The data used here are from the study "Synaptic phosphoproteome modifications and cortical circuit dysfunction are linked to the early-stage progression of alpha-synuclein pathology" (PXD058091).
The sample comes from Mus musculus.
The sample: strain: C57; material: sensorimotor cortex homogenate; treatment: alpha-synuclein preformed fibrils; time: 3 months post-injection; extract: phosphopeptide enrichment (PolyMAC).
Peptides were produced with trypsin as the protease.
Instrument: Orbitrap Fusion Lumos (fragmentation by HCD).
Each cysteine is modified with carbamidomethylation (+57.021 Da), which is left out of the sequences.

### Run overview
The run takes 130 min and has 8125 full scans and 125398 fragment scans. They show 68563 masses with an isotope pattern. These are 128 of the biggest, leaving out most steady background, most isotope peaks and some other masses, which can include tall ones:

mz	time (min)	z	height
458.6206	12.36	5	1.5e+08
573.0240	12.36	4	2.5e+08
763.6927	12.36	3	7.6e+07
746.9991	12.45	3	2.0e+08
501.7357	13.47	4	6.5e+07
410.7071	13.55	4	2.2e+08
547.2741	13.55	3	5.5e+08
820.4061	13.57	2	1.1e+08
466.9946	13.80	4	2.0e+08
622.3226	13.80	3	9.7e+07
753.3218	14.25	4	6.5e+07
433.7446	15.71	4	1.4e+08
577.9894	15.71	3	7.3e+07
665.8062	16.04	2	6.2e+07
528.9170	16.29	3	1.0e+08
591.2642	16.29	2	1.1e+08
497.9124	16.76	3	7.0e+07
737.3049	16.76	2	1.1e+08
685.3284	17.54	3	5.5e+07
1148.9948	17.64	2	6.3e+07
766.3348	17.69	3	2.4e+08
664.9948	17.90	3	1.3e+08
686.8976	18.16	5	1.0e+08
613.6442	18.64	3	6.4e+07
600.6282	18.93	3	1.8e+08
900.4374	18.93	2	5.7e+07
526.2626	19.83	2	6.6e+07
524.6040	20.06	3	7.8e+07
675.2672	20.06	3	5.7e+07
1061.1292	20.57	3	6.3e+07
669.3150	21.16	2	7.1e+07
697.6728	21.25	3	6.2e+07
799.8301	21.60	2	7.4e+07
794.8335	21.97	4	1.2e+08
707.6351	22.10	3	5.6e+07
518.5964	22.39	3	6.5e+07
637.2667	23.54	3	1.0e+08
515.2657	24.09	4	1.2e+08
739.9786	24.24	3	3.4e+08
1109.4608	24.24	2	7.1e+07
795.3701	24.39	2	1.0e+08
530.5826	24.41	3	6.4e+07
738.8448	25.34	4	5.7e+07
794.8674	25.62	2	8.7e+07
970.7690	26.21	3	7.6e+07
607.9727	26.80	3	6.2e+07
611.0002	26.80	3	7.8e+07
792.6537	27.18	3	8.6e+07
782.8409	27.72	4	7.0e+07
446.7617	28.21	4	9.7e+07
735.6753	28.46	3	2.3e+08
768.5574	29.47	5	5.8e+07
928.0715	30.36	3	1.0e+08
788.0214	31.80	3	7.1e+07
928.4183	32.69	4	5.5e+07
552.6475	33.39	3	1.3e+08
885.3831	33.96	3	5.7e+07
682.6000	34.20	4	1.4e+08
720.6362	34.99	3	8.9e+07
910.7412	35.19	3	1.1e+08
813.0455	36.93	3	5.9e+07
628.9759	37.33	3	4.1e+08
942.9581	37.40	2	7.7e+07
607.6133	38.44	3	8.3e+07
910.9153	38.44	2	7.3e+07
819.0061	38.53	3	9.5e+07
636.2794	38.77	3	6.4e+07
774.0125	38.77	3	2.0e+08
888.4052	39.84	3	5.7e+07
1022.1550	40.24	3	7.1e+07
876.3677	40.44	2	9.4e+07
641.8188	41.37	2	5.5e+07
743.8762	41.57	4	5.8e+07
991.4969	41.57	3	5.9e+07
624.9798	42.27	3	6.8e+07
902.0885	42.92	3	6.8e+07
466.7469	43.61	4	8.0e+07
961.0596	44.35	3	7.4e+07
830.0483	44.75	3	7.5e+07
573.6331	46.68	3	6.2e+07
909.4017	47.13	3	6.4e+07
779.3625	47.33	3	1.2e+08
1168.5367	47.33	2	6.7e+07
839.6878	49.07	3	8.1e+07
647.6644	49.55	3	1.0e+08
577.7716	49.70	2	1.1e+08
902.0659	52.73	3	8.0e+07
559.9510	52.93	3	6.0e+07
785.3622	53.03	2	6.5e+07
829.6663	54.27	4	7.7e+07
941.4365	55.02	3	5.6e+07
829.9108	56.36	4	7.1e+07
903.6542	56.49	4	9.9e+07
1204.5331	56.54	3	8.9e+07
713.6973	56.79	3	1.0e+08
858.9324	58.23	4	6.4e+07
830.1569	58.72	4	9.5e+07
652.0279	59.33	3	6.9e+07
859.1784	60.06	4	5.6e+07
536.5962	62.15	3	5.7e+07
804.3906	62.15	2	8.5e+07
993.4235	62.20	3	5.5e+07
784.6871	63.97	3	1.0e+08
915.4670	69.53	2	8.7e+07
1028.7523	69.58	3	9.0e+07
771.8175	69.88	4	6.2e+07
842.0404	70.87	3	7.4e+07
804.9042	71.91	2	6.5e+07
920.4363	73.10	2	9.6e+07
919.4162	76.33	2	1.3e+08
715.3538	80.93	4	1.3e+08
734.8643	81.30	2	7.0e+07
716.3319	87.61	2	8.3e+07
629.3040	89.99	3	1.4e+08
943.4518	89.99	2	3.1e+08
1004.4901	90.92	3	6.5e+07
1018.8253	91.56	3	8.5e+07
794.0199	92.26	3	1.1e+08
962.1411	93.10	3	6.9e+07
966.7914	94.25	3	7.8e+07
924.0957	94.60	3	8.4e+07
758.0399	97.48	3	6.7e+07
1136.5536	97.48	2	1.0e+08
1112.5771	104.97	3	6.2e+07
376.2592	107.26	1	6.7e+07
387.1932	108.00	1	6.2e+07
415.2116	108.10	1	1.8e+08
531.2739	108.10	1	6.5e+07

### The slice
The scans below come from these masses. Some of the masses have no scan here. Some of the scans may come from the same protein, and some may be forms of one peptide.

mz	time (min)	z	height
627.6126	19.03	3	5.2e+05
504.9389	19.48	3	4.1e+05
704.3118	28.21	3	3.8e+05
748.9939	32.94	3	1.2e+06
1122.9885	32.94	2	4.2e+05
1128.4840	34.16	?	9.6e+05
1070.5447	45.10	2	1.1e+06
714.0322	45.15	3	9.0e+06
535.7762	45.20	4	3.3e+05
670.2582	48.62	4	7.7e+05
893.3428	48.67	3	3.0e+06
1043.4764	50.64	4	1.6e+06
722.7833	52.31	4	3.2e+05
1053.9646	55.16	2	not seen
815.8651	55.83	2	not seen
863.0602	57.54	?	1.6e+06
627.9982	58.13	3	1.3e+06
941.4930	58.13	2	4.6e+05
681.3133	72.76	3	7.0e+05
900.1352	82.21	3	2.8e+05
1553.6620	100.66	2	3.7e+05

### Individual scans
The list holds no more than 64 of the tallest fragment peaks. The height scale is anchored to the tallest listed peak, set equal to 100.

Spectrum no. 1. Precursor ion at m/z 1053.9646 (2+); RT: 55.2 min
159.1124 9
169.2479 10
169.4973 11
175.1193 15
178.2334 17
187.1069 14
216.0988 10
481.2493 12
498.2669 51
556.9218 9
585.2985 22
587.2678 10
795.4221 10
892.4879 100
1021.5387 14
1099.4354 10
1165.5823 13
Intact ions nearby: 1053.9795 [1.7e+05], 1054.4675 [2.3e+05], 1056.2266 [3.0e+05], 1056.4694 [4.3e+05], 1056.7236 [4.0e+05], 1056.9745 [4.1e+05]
Ranking:
1. SVLSGDDS[+79.9663]TGSEPPLSPPER (35%)
2. SVLS[+79.9663]GDDSTGSEPPLSPPER (35%)
3. SVLSGDDST[+79.9663]GSEPPLSPPER (15%)
The site of the modification is ambiguous.
Protein: Voltage-gated potassium channel KCNC2 (Kcnc2, Q14B80)
Peak annotations for the leading candidate:
159.1124	a2
175.1193	y1
187.1069	b2
498.2669	y4
585.2985	y5
892.4879	y8
1021.5387	y9
1165.5823	y11

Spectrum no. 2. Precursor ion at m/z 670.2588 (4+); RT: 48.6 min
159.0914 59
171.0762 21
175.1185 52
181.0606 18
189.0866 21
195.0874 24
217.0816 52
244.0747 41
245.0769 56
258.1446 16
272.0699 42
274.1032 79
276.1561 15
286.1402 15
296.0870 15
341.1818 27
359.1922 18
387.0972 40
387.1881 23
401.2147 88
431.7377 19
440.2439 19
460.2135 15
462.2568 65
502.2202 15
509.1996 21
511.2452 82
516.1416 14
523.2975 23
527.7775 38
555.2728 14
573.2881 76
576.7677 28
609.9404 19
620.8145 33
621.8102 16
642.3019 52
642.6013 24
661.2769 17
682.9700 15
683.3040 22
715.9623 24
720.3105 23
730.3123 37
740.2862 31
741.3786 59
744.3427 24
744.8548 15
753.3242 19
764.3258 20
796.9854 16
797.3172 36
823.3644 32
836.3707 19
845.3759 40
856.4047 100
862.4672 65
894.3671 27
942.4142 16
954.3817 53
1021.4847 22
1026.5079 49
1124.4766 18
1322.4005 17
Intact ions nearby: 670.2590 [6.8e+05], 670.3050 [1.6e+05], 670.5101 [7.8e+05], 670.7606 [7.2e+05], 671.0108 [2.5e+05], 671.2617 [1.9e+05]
Ranking:
1. ECDEYGHSDSCWMPVRTS[+79.9663]PER (85%)
2. ECDEYGHSDSCWMPVRT[+79.9663]SPER (10%)
The site of the modification is ambiguous.
Protein: Protocadherin 7 (Pcdh7, A0A0A6YY83)
Peak annotations for the leading candidate:
159.0914	imm W
175.1185	y1
272.0699	b2-H2O
387.0972	b3-H2O
401.2147	y3
462.2568	y8-H3PO4++
511.2452	y8++
516.1416	b4-H2O
527.7775	y9-H3PO4++
576.7677	y9++
620.8145	y10-H3PO4++
661.2769	y16+++
744.3427	y12-H3PO4++
796.9854	y19+++
797.3172	y19+++ iso1
845.3759	y14-H3PO4++
894.3671	y14++
942.4142	y16-H3PO4++
954.3817	y15-NH3++
1021.4847	y8
1322.4005	b11-H2O

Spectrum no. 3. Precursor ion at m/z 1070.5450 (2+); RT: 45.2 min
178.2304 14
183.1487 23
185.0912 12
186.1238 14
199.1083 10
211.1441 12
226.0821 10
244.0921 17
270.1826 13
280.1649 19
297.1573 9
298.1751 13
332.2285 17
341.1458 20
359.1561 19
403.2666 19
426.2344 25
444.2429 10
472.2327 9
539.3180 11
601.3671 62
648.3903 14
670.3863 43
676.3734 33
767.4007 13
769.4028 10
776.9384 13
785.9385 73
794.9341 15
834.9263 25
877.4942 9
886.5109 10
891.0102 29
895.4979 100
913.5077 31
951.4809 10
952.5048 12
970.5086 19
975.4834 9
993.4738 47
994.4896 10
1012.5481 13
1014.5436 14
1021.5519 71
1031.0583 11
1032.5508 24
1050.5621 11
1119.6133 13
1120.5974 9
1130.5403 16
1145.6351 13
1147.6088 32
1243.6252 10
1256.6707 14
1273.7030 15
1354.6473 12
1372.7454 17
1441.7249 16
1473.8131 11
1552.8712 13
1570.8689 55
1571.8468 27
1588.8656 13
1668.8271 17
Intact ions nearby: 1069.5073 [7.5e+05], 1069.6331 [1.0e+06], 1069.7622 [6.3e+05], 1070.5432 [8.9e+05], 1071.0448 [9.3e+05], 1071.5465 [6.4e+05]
Ranking:
1. SSSPLPTVQLHPQS[+79.9663]PTAGKK (99%)
Protein: Protocadherin 7 (Pcdh7, A0A0A6YY83)
Peak annotations:
183.1487	internal PL-CO
185.0912	internal SP
186.1238	internal GK
199.1083	internal PT
211.1441	internal PL
244.0921	b3-H2O
280.1649	internal SPL-H2O
298.1751	internal SPL
332.2285	y3
341.1458	b4-H2O
359.1561	b4
403.2666	y4
426.2344	internal PTVQ
539.3180	internal PTVQL
601.3671	y6
670.3863	y7-H3PO4
676.3734	internal PTVQLH
769.4028	b8
785.9385	y15-H3PO4++
834.9263	y15++
891.0102	y17-H3PO4++
895.4979	y9-H3PO4
993.4738	y9
1021.5519	p-H3PO4++
1032.5508	y10-H3PO4
1119.6133	a11
1130.5403	y10
1145.6351	y11-H3PO4
1147.6088	b11
1243.6252	y11
1273.7030	y12-H3PO4
1354.6473	y12-NH3
1473.8131	y14-H3PO4
1570.8689	y15-H3PO4
1668.8271	y15

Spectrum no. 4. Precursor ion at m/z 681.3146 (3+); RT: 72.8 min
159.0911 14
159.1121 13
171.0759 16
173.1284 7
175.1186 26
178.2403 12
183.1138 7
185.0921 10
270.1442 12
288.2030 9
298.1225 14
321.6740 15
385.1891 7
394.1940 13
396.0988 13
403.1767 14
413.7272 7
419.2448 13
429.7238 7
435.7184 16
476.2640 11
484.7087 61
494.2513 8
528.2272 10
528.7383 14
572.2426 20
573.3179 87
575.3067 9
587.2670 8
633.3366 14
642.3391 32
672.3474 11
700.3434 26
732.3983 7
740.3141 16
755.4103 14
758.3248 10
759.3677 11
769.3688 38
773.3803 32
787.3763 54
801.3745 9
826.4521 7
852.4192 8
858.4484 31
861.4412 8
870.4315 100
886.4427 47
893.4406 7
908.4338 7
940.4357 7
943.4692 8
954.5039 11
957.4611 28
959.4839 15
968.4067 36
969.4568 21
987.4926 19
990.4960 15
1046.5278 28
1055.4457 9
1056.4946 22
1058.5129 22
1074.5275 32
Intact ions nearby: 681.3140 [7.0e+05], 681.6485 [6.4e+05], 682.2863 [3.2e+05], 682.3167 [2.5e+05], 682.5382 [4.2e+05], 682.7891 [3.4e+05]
Ranking:
1. MDRPSISVTSPMS[+79.9663]PGMLR (99%)
Protein: Regulating synaptic membrane exocytosis protein 2 (Rims2, Q9EQZ7)
Peak annotations:
175.1186	y1
185.0921	internal PS
288.2030	y2
321.6740	y6-H3PO4++
385.1891	b7-H2O++
394.1940	b7++
396.0988	internal PMS[+79.9663]
403.1767	b3
419.2448	y3
435.7184	y8-H3PO4++
476.2640	y4
484.7087	y8++
494.2513	b9++
528.2272	y9++
573.3179	y5
587.2670	b5
642.3391	y6-H3PO4
672.3474	a6
700.3434	b6
740.3141	y6
769.3688	b7-H2O
773.3803	y7-H3PO4
787.3763	b7
858.4484	a8
870.4315	y8-H3PO4
886.4427	b8
957.4611	y9-H3PO4
968.4067	y8
987.4926	b9
1046.5278	a10
1055.4457	y9
1058.5129	y10-H3PO4
1074.5275	b10

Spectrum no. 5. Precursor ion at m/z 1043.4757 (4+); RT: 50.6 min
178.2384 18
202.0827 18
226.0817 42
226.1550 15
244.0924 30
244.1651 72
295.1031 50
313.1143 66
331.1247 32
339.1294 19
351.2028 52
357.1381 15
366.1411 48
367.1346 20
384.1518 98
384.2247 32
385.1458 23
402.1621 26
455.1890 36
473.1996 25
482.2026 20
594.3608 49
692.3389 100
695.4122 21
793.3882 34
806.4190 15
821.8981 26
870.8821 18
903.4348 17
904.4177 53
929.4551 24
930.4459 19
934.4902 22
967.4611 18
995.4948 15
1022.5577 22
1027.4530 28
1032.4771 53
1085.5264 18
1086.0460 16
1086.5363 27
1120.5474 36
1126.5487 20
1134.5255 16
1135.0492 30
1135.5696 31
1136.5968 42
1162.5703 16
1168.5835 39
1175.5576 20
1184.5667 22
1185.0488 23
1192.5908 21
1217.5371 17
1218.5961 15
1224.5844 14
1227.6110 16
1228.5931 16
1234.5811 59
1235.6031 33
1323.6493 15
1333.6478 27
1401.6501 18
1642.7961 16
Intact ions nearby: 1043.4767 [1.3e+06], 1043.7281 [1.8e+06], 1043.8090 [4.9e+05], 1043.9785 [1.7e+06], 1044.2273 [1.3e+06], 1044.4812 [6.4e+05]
Ranking: not identified

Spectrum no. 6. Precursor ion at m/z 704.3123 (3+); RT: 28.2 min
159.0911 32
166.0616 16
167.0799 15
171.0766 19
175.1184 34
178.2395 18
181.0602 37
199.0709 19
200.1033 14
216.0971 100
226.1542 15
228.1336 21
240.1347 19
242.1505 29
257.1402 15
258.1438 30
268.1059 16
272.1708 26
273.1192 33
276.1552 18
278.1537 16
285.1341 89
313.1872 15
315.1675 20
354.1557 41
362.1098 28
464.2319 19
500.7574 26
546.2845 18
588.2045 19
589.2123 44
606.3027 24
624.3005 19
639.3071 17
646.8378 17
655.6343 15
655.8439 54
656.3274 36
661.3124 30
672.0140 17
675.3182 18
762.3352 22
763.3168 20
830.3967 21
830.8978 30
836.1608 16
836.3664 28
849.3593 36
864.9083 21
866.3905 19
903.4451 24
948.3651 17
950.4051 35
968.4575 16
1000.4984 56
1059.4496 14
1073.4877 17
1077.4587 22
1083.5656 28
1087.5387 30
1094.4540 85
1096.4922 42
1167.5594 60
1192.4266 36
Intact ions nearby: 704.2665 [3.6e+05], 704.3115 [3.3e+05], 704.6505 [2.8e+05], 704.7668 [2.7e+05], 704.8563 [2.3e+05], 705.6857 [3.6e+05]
Ranking:
1. FHS[+79.9663]PSTTWSPNKDAAQEK (90%)
Protein: MKIAA3013 protein (Scaf11, Q6ZPE9)
Peak annotations:
159.0911	imm W
257.1402	a2
258.1438	y2-H2O
276.1552	y2
285.1341	b2
315.1675	internal KDA
354.1557	b3-H3PO4
500.7574	y9++
546.2845	y5
661.3124	y6
830.3967	y15++
830.8978	y15++ iso1
864.9083	y16-H3PO4++
903.4451	y8
1000.4984	y9
1087.5387	y10

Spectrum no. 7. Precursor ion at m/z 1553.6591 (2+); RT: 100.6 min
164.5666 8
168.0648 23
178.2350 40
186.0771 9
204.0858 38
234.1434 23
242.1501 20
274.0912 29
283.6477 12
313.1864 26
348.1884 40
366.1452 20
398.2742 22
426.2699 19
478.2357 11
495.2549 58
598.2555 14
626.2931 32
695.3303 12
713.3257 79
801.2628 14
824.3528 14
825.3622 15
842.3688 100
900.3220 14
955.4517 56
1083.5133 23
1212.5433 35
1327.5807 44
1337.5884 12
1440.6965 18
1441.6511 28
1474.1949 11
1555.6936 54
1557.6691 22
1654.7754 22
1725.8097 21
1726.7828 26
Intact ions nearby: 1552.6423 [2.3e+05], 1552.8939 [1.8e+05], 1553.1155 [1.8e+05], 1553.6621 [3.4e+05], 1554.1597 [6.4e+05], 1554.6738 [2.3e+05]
Ranking:
1. AALGLQDS[+79.9663]DDEDAAVDIDEQIESMFNSK (99%)
Protein: Probable ATP-dependent RNA helicase DDX46 (Ddx46, Q569Z5)
Peak annotations:
234.1434	y2
242.1501	internal LQ
313.1864	b4
348.1884	y3
366.1452	internal SMF
398.2742	a5
426.2699	b5
495.2549	y4
626.2931	y5
713.3257	y6
824.3528	y7-H2O
842.3688	y7
955.4517	y8
1083.5133	y9
1212.5433	y10
1327.5807	y11
1555.6936	y13
1654.7754	y14
1725.8097	y15

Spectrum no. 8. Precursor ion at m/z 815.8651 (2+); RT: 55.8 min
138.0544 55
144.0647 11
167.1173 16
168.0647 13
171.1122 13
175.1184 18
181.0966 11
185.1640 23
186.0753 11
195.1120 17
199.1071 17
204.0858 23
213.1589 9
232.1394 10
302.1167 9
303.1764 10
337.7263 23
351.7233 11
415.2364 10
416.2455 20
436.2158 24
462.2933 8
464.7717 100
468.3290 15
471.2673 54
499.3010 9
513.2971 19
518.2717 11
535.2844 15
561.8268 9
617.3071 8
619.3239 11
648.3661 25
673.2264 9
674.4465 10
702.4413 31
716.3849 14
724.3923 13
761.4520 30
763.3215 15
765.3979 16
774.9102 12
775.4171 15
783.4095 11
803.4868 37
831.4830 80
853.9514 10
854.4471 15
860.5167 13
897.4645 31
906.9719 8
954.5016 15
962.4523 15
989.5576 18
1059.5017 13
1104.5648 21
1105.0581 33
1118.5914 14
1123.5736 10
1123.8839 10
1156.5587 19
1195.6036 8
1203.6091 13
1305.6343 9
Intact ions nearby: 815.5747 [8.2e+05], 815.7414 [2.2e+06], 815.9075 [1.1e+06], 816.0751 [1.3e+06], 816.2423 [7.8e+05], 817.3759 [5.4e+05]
Ranking:
1. S[+79.9663]ESEEEVLLVSSSR (80%)
2. SES[+79.9663]EEEVLLVSSSR (10%)
The site of the modification is ambiguous.
Protein: Diphosphoinositol polyphosphate phosphohydrolase 1 (Nudt3, Q9JI46)
Peak annotations for the leading candidate:
175.1184	y1
436.2158	y4
535.2844	y5
648.3661	y6
673.2264	b6-H3PO4
761.4520	y7
860.5167	y8
989.5576	y9
1118.5914	y10

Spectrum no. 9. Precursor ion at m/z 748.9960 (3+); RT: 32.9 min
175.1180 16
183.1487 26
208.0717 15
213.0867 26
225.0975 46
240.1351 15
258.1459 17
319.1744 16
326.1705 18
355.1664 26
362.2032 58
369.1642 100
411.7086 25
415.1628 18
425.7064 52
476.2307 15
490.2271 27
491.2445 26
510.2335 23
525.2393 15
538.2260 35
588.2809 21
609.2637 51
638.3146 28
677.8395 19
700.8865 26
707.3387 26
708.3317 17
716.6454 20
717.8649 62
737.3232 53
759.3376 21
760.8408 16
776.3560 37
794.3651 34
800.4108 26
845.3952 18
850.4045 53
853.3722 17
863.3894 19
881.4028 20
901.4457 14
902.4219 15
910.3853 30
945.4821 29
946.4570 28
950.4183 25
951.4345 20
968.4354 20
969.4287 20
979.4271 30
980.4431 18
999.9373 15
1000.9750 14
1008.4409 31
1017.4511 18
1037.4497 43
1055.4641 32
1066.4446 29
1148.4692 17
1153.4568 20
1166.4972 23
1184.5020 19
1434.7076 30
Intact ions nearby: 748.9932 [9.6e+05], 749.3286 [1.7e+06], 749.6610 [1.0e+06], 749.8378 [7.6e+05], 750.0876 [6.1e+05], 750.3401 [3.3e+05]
Ranking:
1. IPDSTHAQLESSSSS[+79.9663]FESQK (70%)
2. IPDSTHAQLESSSS[+79.9663]SFESQK (20%)
3. IPDSTHAQLESSS[+79.9663]SSFESQK (5%)
The site of the modification is ambiguous.
Protein: Regulating synaptic membrane exocytosis protein 2 (Rims2, Q9EQZ7)
Peak annotations for the leading candidate:
183.1487	a2
258.1459	y2-NH3
326.1705	b3
362.2032	y3
425.7064	b8++
491.2445	y4
538.2260	internal PDSTH
609.2637	internal PDSTHA
638.3146	y5
707.3387	y6-H3PO4
794.3651	y7-H3PO4
850.4045	b8
881.4028	y8-H3PO4
945.4821	b9-H2O
946.4570	b9-NH3
968.4354	y9-H3PO4
1017.4511	y19-H3PO4++
1055.4641	y10-H3PO4
1066.4446	y19++
1184.5020	y11-H3PO4

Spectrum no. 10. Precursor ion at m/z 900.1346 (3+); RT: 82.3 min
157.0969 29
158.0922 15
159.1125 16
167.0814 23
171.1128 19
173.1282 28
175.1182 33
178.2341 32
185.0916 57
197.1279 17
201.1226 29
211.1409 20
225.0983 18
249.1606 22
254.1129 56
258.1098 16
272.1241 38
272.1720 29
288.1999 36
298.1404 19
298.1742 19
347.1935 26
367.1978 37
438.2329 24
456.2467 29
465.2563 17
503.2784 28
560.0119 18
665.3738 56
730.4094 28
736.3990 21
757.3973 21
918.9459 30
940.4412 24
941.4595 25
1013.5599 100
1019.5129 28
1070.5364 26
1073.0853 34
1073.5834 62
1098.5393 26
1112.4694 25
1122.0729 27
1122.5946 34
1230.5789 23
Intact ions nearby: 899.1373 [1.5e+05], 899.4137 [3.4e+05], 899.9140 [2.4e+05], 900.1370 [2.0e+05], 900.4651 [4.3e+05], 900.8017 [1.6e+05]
Ranking:
1. SPSLAPTQRLS[+79.9663]PGEALPSVVQGVAEK (85%)
Protein: Tensin-2 (Tns2, Q8CGB6)
Peak annotations:
157.0969	a2
167.0814	b2-H2O
171.1128	internal VA
173.1282	internal SL-CO
185.0916	b2
201.1226	internal SL
254.1129	b3-H2O
258.1098	internal GEA
272.1241	b3
298.1742	internal PSL
347.1935	y3
367.1978	b4-H2O
438.2329	b5-H2O
456.2467	b5
503.2784	y5
730.4094	y7
1013.5599	y10
1073.0853	y21-H3PO4++
1073.5834	y21-H3PO4++ iso1
1098.5393	b21++
1122.0729	y21++

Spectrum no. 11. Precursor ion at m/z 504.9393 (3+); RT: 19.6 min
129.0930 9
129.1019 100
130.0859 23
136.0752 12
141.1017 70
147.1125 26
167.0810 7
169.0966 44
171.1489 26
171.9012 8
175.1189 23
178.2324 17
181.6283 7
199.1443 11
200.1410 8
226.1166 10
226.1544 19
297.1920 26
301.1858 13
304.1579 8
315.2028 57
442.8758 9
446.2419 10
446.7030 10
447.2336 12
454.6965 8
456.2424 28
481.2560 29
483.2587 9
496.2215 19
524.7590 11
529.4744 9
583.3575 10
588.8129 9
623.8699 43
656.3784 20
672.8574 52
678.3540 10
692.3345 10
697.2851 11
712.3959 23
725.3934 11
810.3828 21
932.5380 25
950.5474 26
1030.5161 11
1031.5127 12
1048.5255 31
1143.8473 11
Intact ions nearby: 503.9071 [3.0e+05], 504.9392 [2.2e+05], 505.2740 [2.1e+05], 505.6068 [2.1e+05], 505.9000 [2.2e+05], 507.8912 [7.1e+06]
Ranking:
1. APPAKPKS[+79.9663]PLMPAK (99%)
Protein: Myelin-associated oligodendrocyte basic protein (Mobp, Q9D2P8)
Peak annotations:
129.1019	y1-H2O
130.0859	y1-NH3
141.1017	a2
147.1125	y1
169.0966	b2
200.1410	y2-H2O
226.1544	internal KP
297.1920	y3-H2O
315.2028	y3
446.2419	y4
481.2560	y13+++
588.8129	y10++
623.8699	y12-H3PO4++
656.3784	y6
672.8574	y12++
725.3934	y7-H3PO4
950.5474	y9-H3PO4
1030.5161	y9-H2O
1031.5127	y9-H2O iso1
1048.5255	y9

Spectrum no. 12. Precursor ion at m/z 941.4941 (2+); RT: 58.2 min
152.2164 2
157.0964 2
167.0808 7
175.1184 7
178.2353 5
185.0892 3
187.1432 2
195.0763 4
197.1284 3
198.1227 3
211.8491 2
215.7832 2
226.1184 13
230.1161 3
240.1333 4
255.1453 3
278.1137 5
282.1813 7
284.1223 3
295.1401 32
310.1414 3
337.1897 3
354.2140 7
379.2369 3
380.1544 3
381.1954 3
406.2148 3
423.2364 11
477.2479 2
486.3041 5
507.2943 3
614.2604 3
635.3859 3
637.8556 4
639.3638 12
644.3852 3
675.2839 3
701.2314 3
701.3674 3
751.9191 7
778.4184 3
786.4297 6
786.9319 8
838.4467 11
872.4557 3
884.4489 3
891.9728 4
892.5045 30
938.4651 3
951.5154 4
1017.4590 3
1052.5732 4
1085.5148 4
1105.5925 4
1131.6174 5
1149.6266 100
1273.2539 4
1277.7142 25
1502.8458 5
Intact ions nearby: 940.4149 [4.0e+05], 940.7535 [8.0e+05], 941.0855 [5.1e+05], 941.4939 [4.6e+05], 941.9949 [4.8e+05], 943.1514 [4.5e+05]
Ranking:
1. VLS[+79.9663]PQKPTITLSAYQR (99%)
Protein: Nuclear pore complex protein Nup88 (Nup88, Q8CEC0)
Peak annotations:
175.1184	y1
198.1227	internal PQ-CO
226.1184	internal PQ
282.1813	b3-H3PO4
354.2140	internal PQK
379.2369	b4-H3PO4
380.1544	b3
507.2943	b5-H3PO4
635.3859	b6-H3PO4
639.3638	y11++
751.9191	y13++
786.4297	y14-H3PO4++
786.9319	y14-H3PO4++ iso1
838.4467	y7
891.9728	y15++
892.5045	p-H3PO4++
951.5154	y8
1052.5732	y9
1131.6174	y10-H2O
1149.6266	y10
1277.7142	y11
1502.8458	y13

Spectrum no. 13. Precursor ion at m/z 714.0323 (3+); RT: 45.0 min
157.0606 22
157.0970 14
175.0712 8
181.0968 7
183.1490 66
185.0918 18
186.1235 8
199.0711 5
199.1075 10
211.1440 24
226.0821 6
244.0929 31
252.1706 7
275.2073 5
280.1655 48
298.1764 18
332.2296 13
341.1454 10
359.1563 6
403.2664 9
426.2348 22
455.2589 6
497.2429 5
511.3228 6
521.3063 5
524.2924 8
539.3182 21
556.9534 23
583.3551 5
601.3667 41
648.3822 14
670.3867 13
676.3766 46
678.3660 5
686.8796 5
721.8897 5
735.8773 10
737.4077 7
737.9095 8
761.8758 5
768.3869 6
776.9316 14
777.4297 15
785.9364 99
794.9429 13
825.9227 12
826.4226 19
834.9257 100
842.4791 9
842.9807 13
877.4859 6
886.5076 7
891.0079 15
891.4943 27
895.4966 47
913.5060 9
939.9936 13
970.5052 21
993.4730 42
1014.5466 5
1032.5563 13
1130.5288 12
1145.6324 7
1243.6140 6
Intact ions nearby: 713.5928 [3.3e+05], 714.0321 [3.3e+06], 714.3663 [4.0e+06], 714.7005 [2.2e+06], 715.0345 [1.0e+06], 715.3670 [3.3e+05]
The same neutral mass as scan 3, at another charge and at about the same time. The peaks in common include scan 3's b4, y3, y4, y6, y9, y10, y11 and y15++.
Ranking:
1. SSSPLPTVQLHPQS[+79.9663]PTAGKK (99%)
Protein: Protocadherin 7 (Pcdh7, A0A0A6YY83)
Peak annotations:
157.0606	b2-H2O
157.0970	internal SP-CO
175.0712	b2
181.0968	internal PT-H2O
183.1490	internal PL-CO
185.0918	internal SP
186.1235	internal GK
199.1075	internal PT
211.1440	internal PL
244.0929	b3-H2O
275.2073	y2
280.1655	internal SPL-H2O
298.1764	internal SPL
332.2296	y3
341.1454	b4-H2O
359.1563	b4
403.2664	y4
426.2348	internal PTVQ
455.2589	internal PTAGK
497.2429	y9++
539.3182	internal PTVQL
583.3551	y6-H2O
601.3667	y6
670.3867	y7-H3PO4
676.3766	internal PTVQLH
735.8773	y13++
737.4077	y14-H3PO4++
737.9095	y14-H3PO4++ iso1
785.9364	y15-H3PO4++
825.9227	y15-H2O++
826.4226	y15-H2O++ iso1
834.9257	y15++
842.4791	y16-H3PO4++
842.9807	y16-H3PO4++ iso1
891.0079	y17-H3PO4++
895.4966	y9-H3PO4
939.9936	y17++
993.4730	y9
1032.5563	y10-H3PO4
1130.5288	y10
1145.6324	y11-H3PO4
1243.6140	y11

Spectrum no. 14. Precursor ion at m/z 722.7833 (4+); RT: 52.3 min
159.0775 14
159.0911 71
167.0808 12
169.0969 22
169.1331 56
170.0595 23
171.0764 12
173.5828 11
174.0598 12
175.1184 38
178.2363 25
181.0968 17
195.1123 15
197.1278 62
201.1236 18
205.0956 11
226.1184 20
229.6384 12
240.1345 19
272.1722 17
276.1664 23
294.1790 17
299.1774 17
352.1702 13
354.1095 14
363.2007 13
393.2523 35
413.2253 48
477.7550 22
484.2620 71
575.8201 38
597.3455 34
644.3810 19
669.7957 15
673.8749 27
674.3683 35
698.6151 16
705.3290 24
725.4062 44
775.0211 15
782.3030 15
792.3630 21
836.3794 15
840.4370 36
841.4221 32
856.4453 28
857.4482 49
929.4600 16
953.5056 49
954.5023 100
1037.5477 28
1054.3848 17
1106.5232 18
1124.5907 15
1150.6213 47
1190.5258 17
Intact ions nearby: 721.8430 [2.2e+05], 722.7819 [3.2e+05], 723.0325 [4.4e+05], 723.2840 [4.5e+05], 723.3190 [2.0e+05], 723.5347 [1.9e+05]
Ranking:
1. WDS[+79.9663]YENFNQHHEDS[+79.9663]VDGALAHTR (60%)
2. WDS[+79.9663]Y[+79.9663]ENFNQHHEDSVDGALAHTR (15%)
3. WDSY[+79.9663]ENFNQHHEDS[+79.9663]VDGALAHTR (10%)
The site of the modification is ambiguous.
Protein: Tensin-2 (Tns2, Q8CGB6)
Peak annotations for the leading candidate:
159.0911	imm W
175.1184	y1
276.1664	y2
299.1774	y5++
363.2007	y7++
413.2253	y3
484.2620	y4
597.3455	y5
725.4062	y7
840.4370	y8

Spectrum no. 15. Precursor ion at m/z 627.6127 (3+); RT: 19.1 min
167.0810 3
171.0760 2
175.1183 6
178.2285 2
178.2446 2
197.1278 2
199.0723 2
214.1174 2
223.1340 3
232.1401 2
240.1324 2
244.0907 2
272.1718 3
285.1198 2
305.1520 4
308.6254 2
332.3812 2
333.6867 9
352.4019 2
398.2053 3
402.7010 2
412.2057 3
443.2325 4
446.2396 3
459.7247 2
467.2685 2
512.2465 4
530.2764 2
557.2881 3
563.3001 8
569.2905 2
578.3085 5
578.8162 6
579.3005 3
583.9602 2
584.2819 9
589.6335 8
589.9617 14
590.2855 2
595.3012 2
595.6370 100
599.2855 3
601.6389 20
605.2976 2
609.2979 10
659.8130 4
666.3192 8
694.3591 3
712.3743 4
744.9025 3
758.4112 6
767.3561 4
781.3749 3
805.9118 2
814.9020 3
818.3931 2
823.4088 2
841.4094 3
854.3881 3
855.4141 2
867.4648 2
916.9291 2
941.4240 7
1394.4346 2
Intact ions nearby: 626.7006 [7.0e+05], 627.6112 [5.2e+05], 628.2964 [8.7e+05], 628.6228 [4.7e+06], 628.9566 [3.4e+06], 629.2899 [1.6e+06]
Ranking:
1. RASQSS[+79.9663]LESSTGPSYSR as its M+1 isotope (85%)
2. RASQS[+79.9663]SLESSTGPSYSR as its M+1 isotope (15%)
The site of the modification is ambiguous.
Protein: Regulating synaptic membrane exocytosis protein 2 (Rims2, Q9EQZ7)
Peak annotations for the leading candidate:
175.1183	y1
305.1520	y5++
443.2325	b4
512.2465	y4
530.2764	b5
599.2855	b6-H3PO4
609.2979	y5
666.3192	y6
712.3743	b7-H3PO4
767.3561	y7
841.4094	b8-H3PO4
854.3881	y8
941.4240	y9

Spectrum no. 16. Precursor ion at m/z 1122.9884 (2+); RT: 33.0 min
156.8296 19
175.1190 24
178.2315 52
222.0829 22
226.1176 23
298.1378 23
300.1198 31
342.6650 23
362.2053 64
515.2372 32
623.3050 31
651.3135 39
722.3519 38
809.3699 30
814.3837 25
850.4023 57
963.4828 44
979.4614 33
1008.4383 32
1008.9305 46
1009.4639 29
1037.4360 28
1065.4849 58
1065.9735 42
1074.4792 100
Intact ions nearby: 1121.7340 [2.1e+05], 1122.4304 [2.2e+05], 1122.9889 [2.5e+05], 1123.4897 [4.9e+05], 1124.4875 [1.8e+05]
Ranking:
1. IPDSTHAQLES[+79.9663]SSSSFESQK (30%)
2. IPDSTHAQLESSSSS[+79.9663]FESQK (20%)
3. IPDSTHAQLESSSS[+79.9663]SFESQK (15%)
4. IPDSTHAQLESSS[+79.9663]SSFESQK (15%)
The site of the modification is ambiguous.
Protein: Regulating synaptic membrane exocytosis protein 2 (Rims2, Q9EQZ7), if the peptide is right
Peak annotations for the leading candidate:
300.1198	internal PDS
362.2053	y3
651.3135	b6
722.3519	b7
850.4023	b8
963.4828	b9
1008.9305	y18-H2O++

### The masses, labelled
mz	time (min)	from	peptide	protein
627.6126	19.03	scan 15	RASQSS[+79.9663]LESSTGPSYSR as its M+1 isotope (site uncertain)	Rims2
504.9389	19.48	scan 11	APPAKPKS[+79.9663]PLMPAK	Mobp
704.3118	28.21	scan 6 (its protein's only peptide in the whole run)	FHS[+79.9663]PSTTWSPNKDAAQEK	Scaf11 (rests on one peptide)
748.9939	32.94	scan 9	IPDSTHAQLESSSSS[+79.9663]FESQK (site uncertain)	Rims2
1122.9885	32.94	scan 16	IPDSTHAQLES[+79.9663]SSSSFESQK (only a guess)	Rims2, if the peptide is right
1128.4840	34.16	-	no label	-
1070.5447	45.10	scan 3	SSSPLPTVQLHPQS[+79.9663]PTAGKK	Pcdh7
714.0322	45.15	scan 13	SSSPLPTVQLHPQS[+79.9663]PTAGKK	Pcdh7
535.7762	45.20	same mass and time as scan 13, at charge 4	SSSPLPTVQLHPQS[+79.9663]PTAGKK	Pcdh7
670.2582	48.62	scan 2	ECDEYGHSDSCWMPVRTS[+79.9663]PER (site uncertain)	Pcdh7
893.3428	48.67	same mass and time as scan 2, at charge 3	ECDEYGHSDSCWMPVRTS[+79.9663]PER (site uncertain)	Pcdh7
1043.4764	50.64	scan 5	no label	-
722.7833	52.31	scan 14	WDS[+79.9663]YENFNQHHEDS[+79.9663]VDGALAHTR (site uncertain)	Tns2
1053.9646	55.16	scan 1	SVLSGDDS[+79.9663]TGSEPPLSPPER (site uncertain)	Kcnc2
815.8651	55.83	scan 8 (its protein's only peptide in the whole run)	S[+79.9663]ESEEEVLLVSSSR (site uncertain)	Nudt3 (rests on one peptide)
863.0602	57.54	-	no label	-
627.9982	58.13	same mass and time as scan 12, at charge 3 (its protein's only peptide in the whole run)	VLS[+79.9663]PQKPTITLSAYQR	Nup88 (rests on one peptide)
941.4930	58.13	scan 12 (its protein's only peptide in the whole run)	VLS[+79.9663]PQKPTITLSAYQR	Nup88 (rests on one peptide)
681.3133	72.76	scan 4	MDRPSISVTSPMS[+79.9663]PGMLR	Rims2
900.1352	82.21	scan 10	SPSLAPTQRLS[+79.9663]PGEALPSVVQGVAEK	Tns2
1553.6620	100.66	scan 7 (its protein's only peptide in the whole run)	AALGLQDS[+79.9663]DDEDAAVDIDEQIESMFNSK	Ddx46 (rests on one peptide)

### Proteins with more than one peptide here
- Scans 2, 3 and 13: 2 peptides of Protocadherin 7 (Pcdh7, A0A0A6YY83). These scans cover residues 998-1017 and 1147-1167 of its 1255 residues.
- Scans 4, 9 and 15: 3 peptides of Regulating synaptic membrane exocytosis protein 2 (Rims2, Q9EQZ7). These scans cover residues 771-808 and 1513-1529 of its 1530 residues. Scan 16 may belong here too.
- Scans 10 and 14: 2 peptides of Tensin-2 (Tns2, Q8CGB6). These scans cover residues 453-475 and 931-956 of its 1400 residues.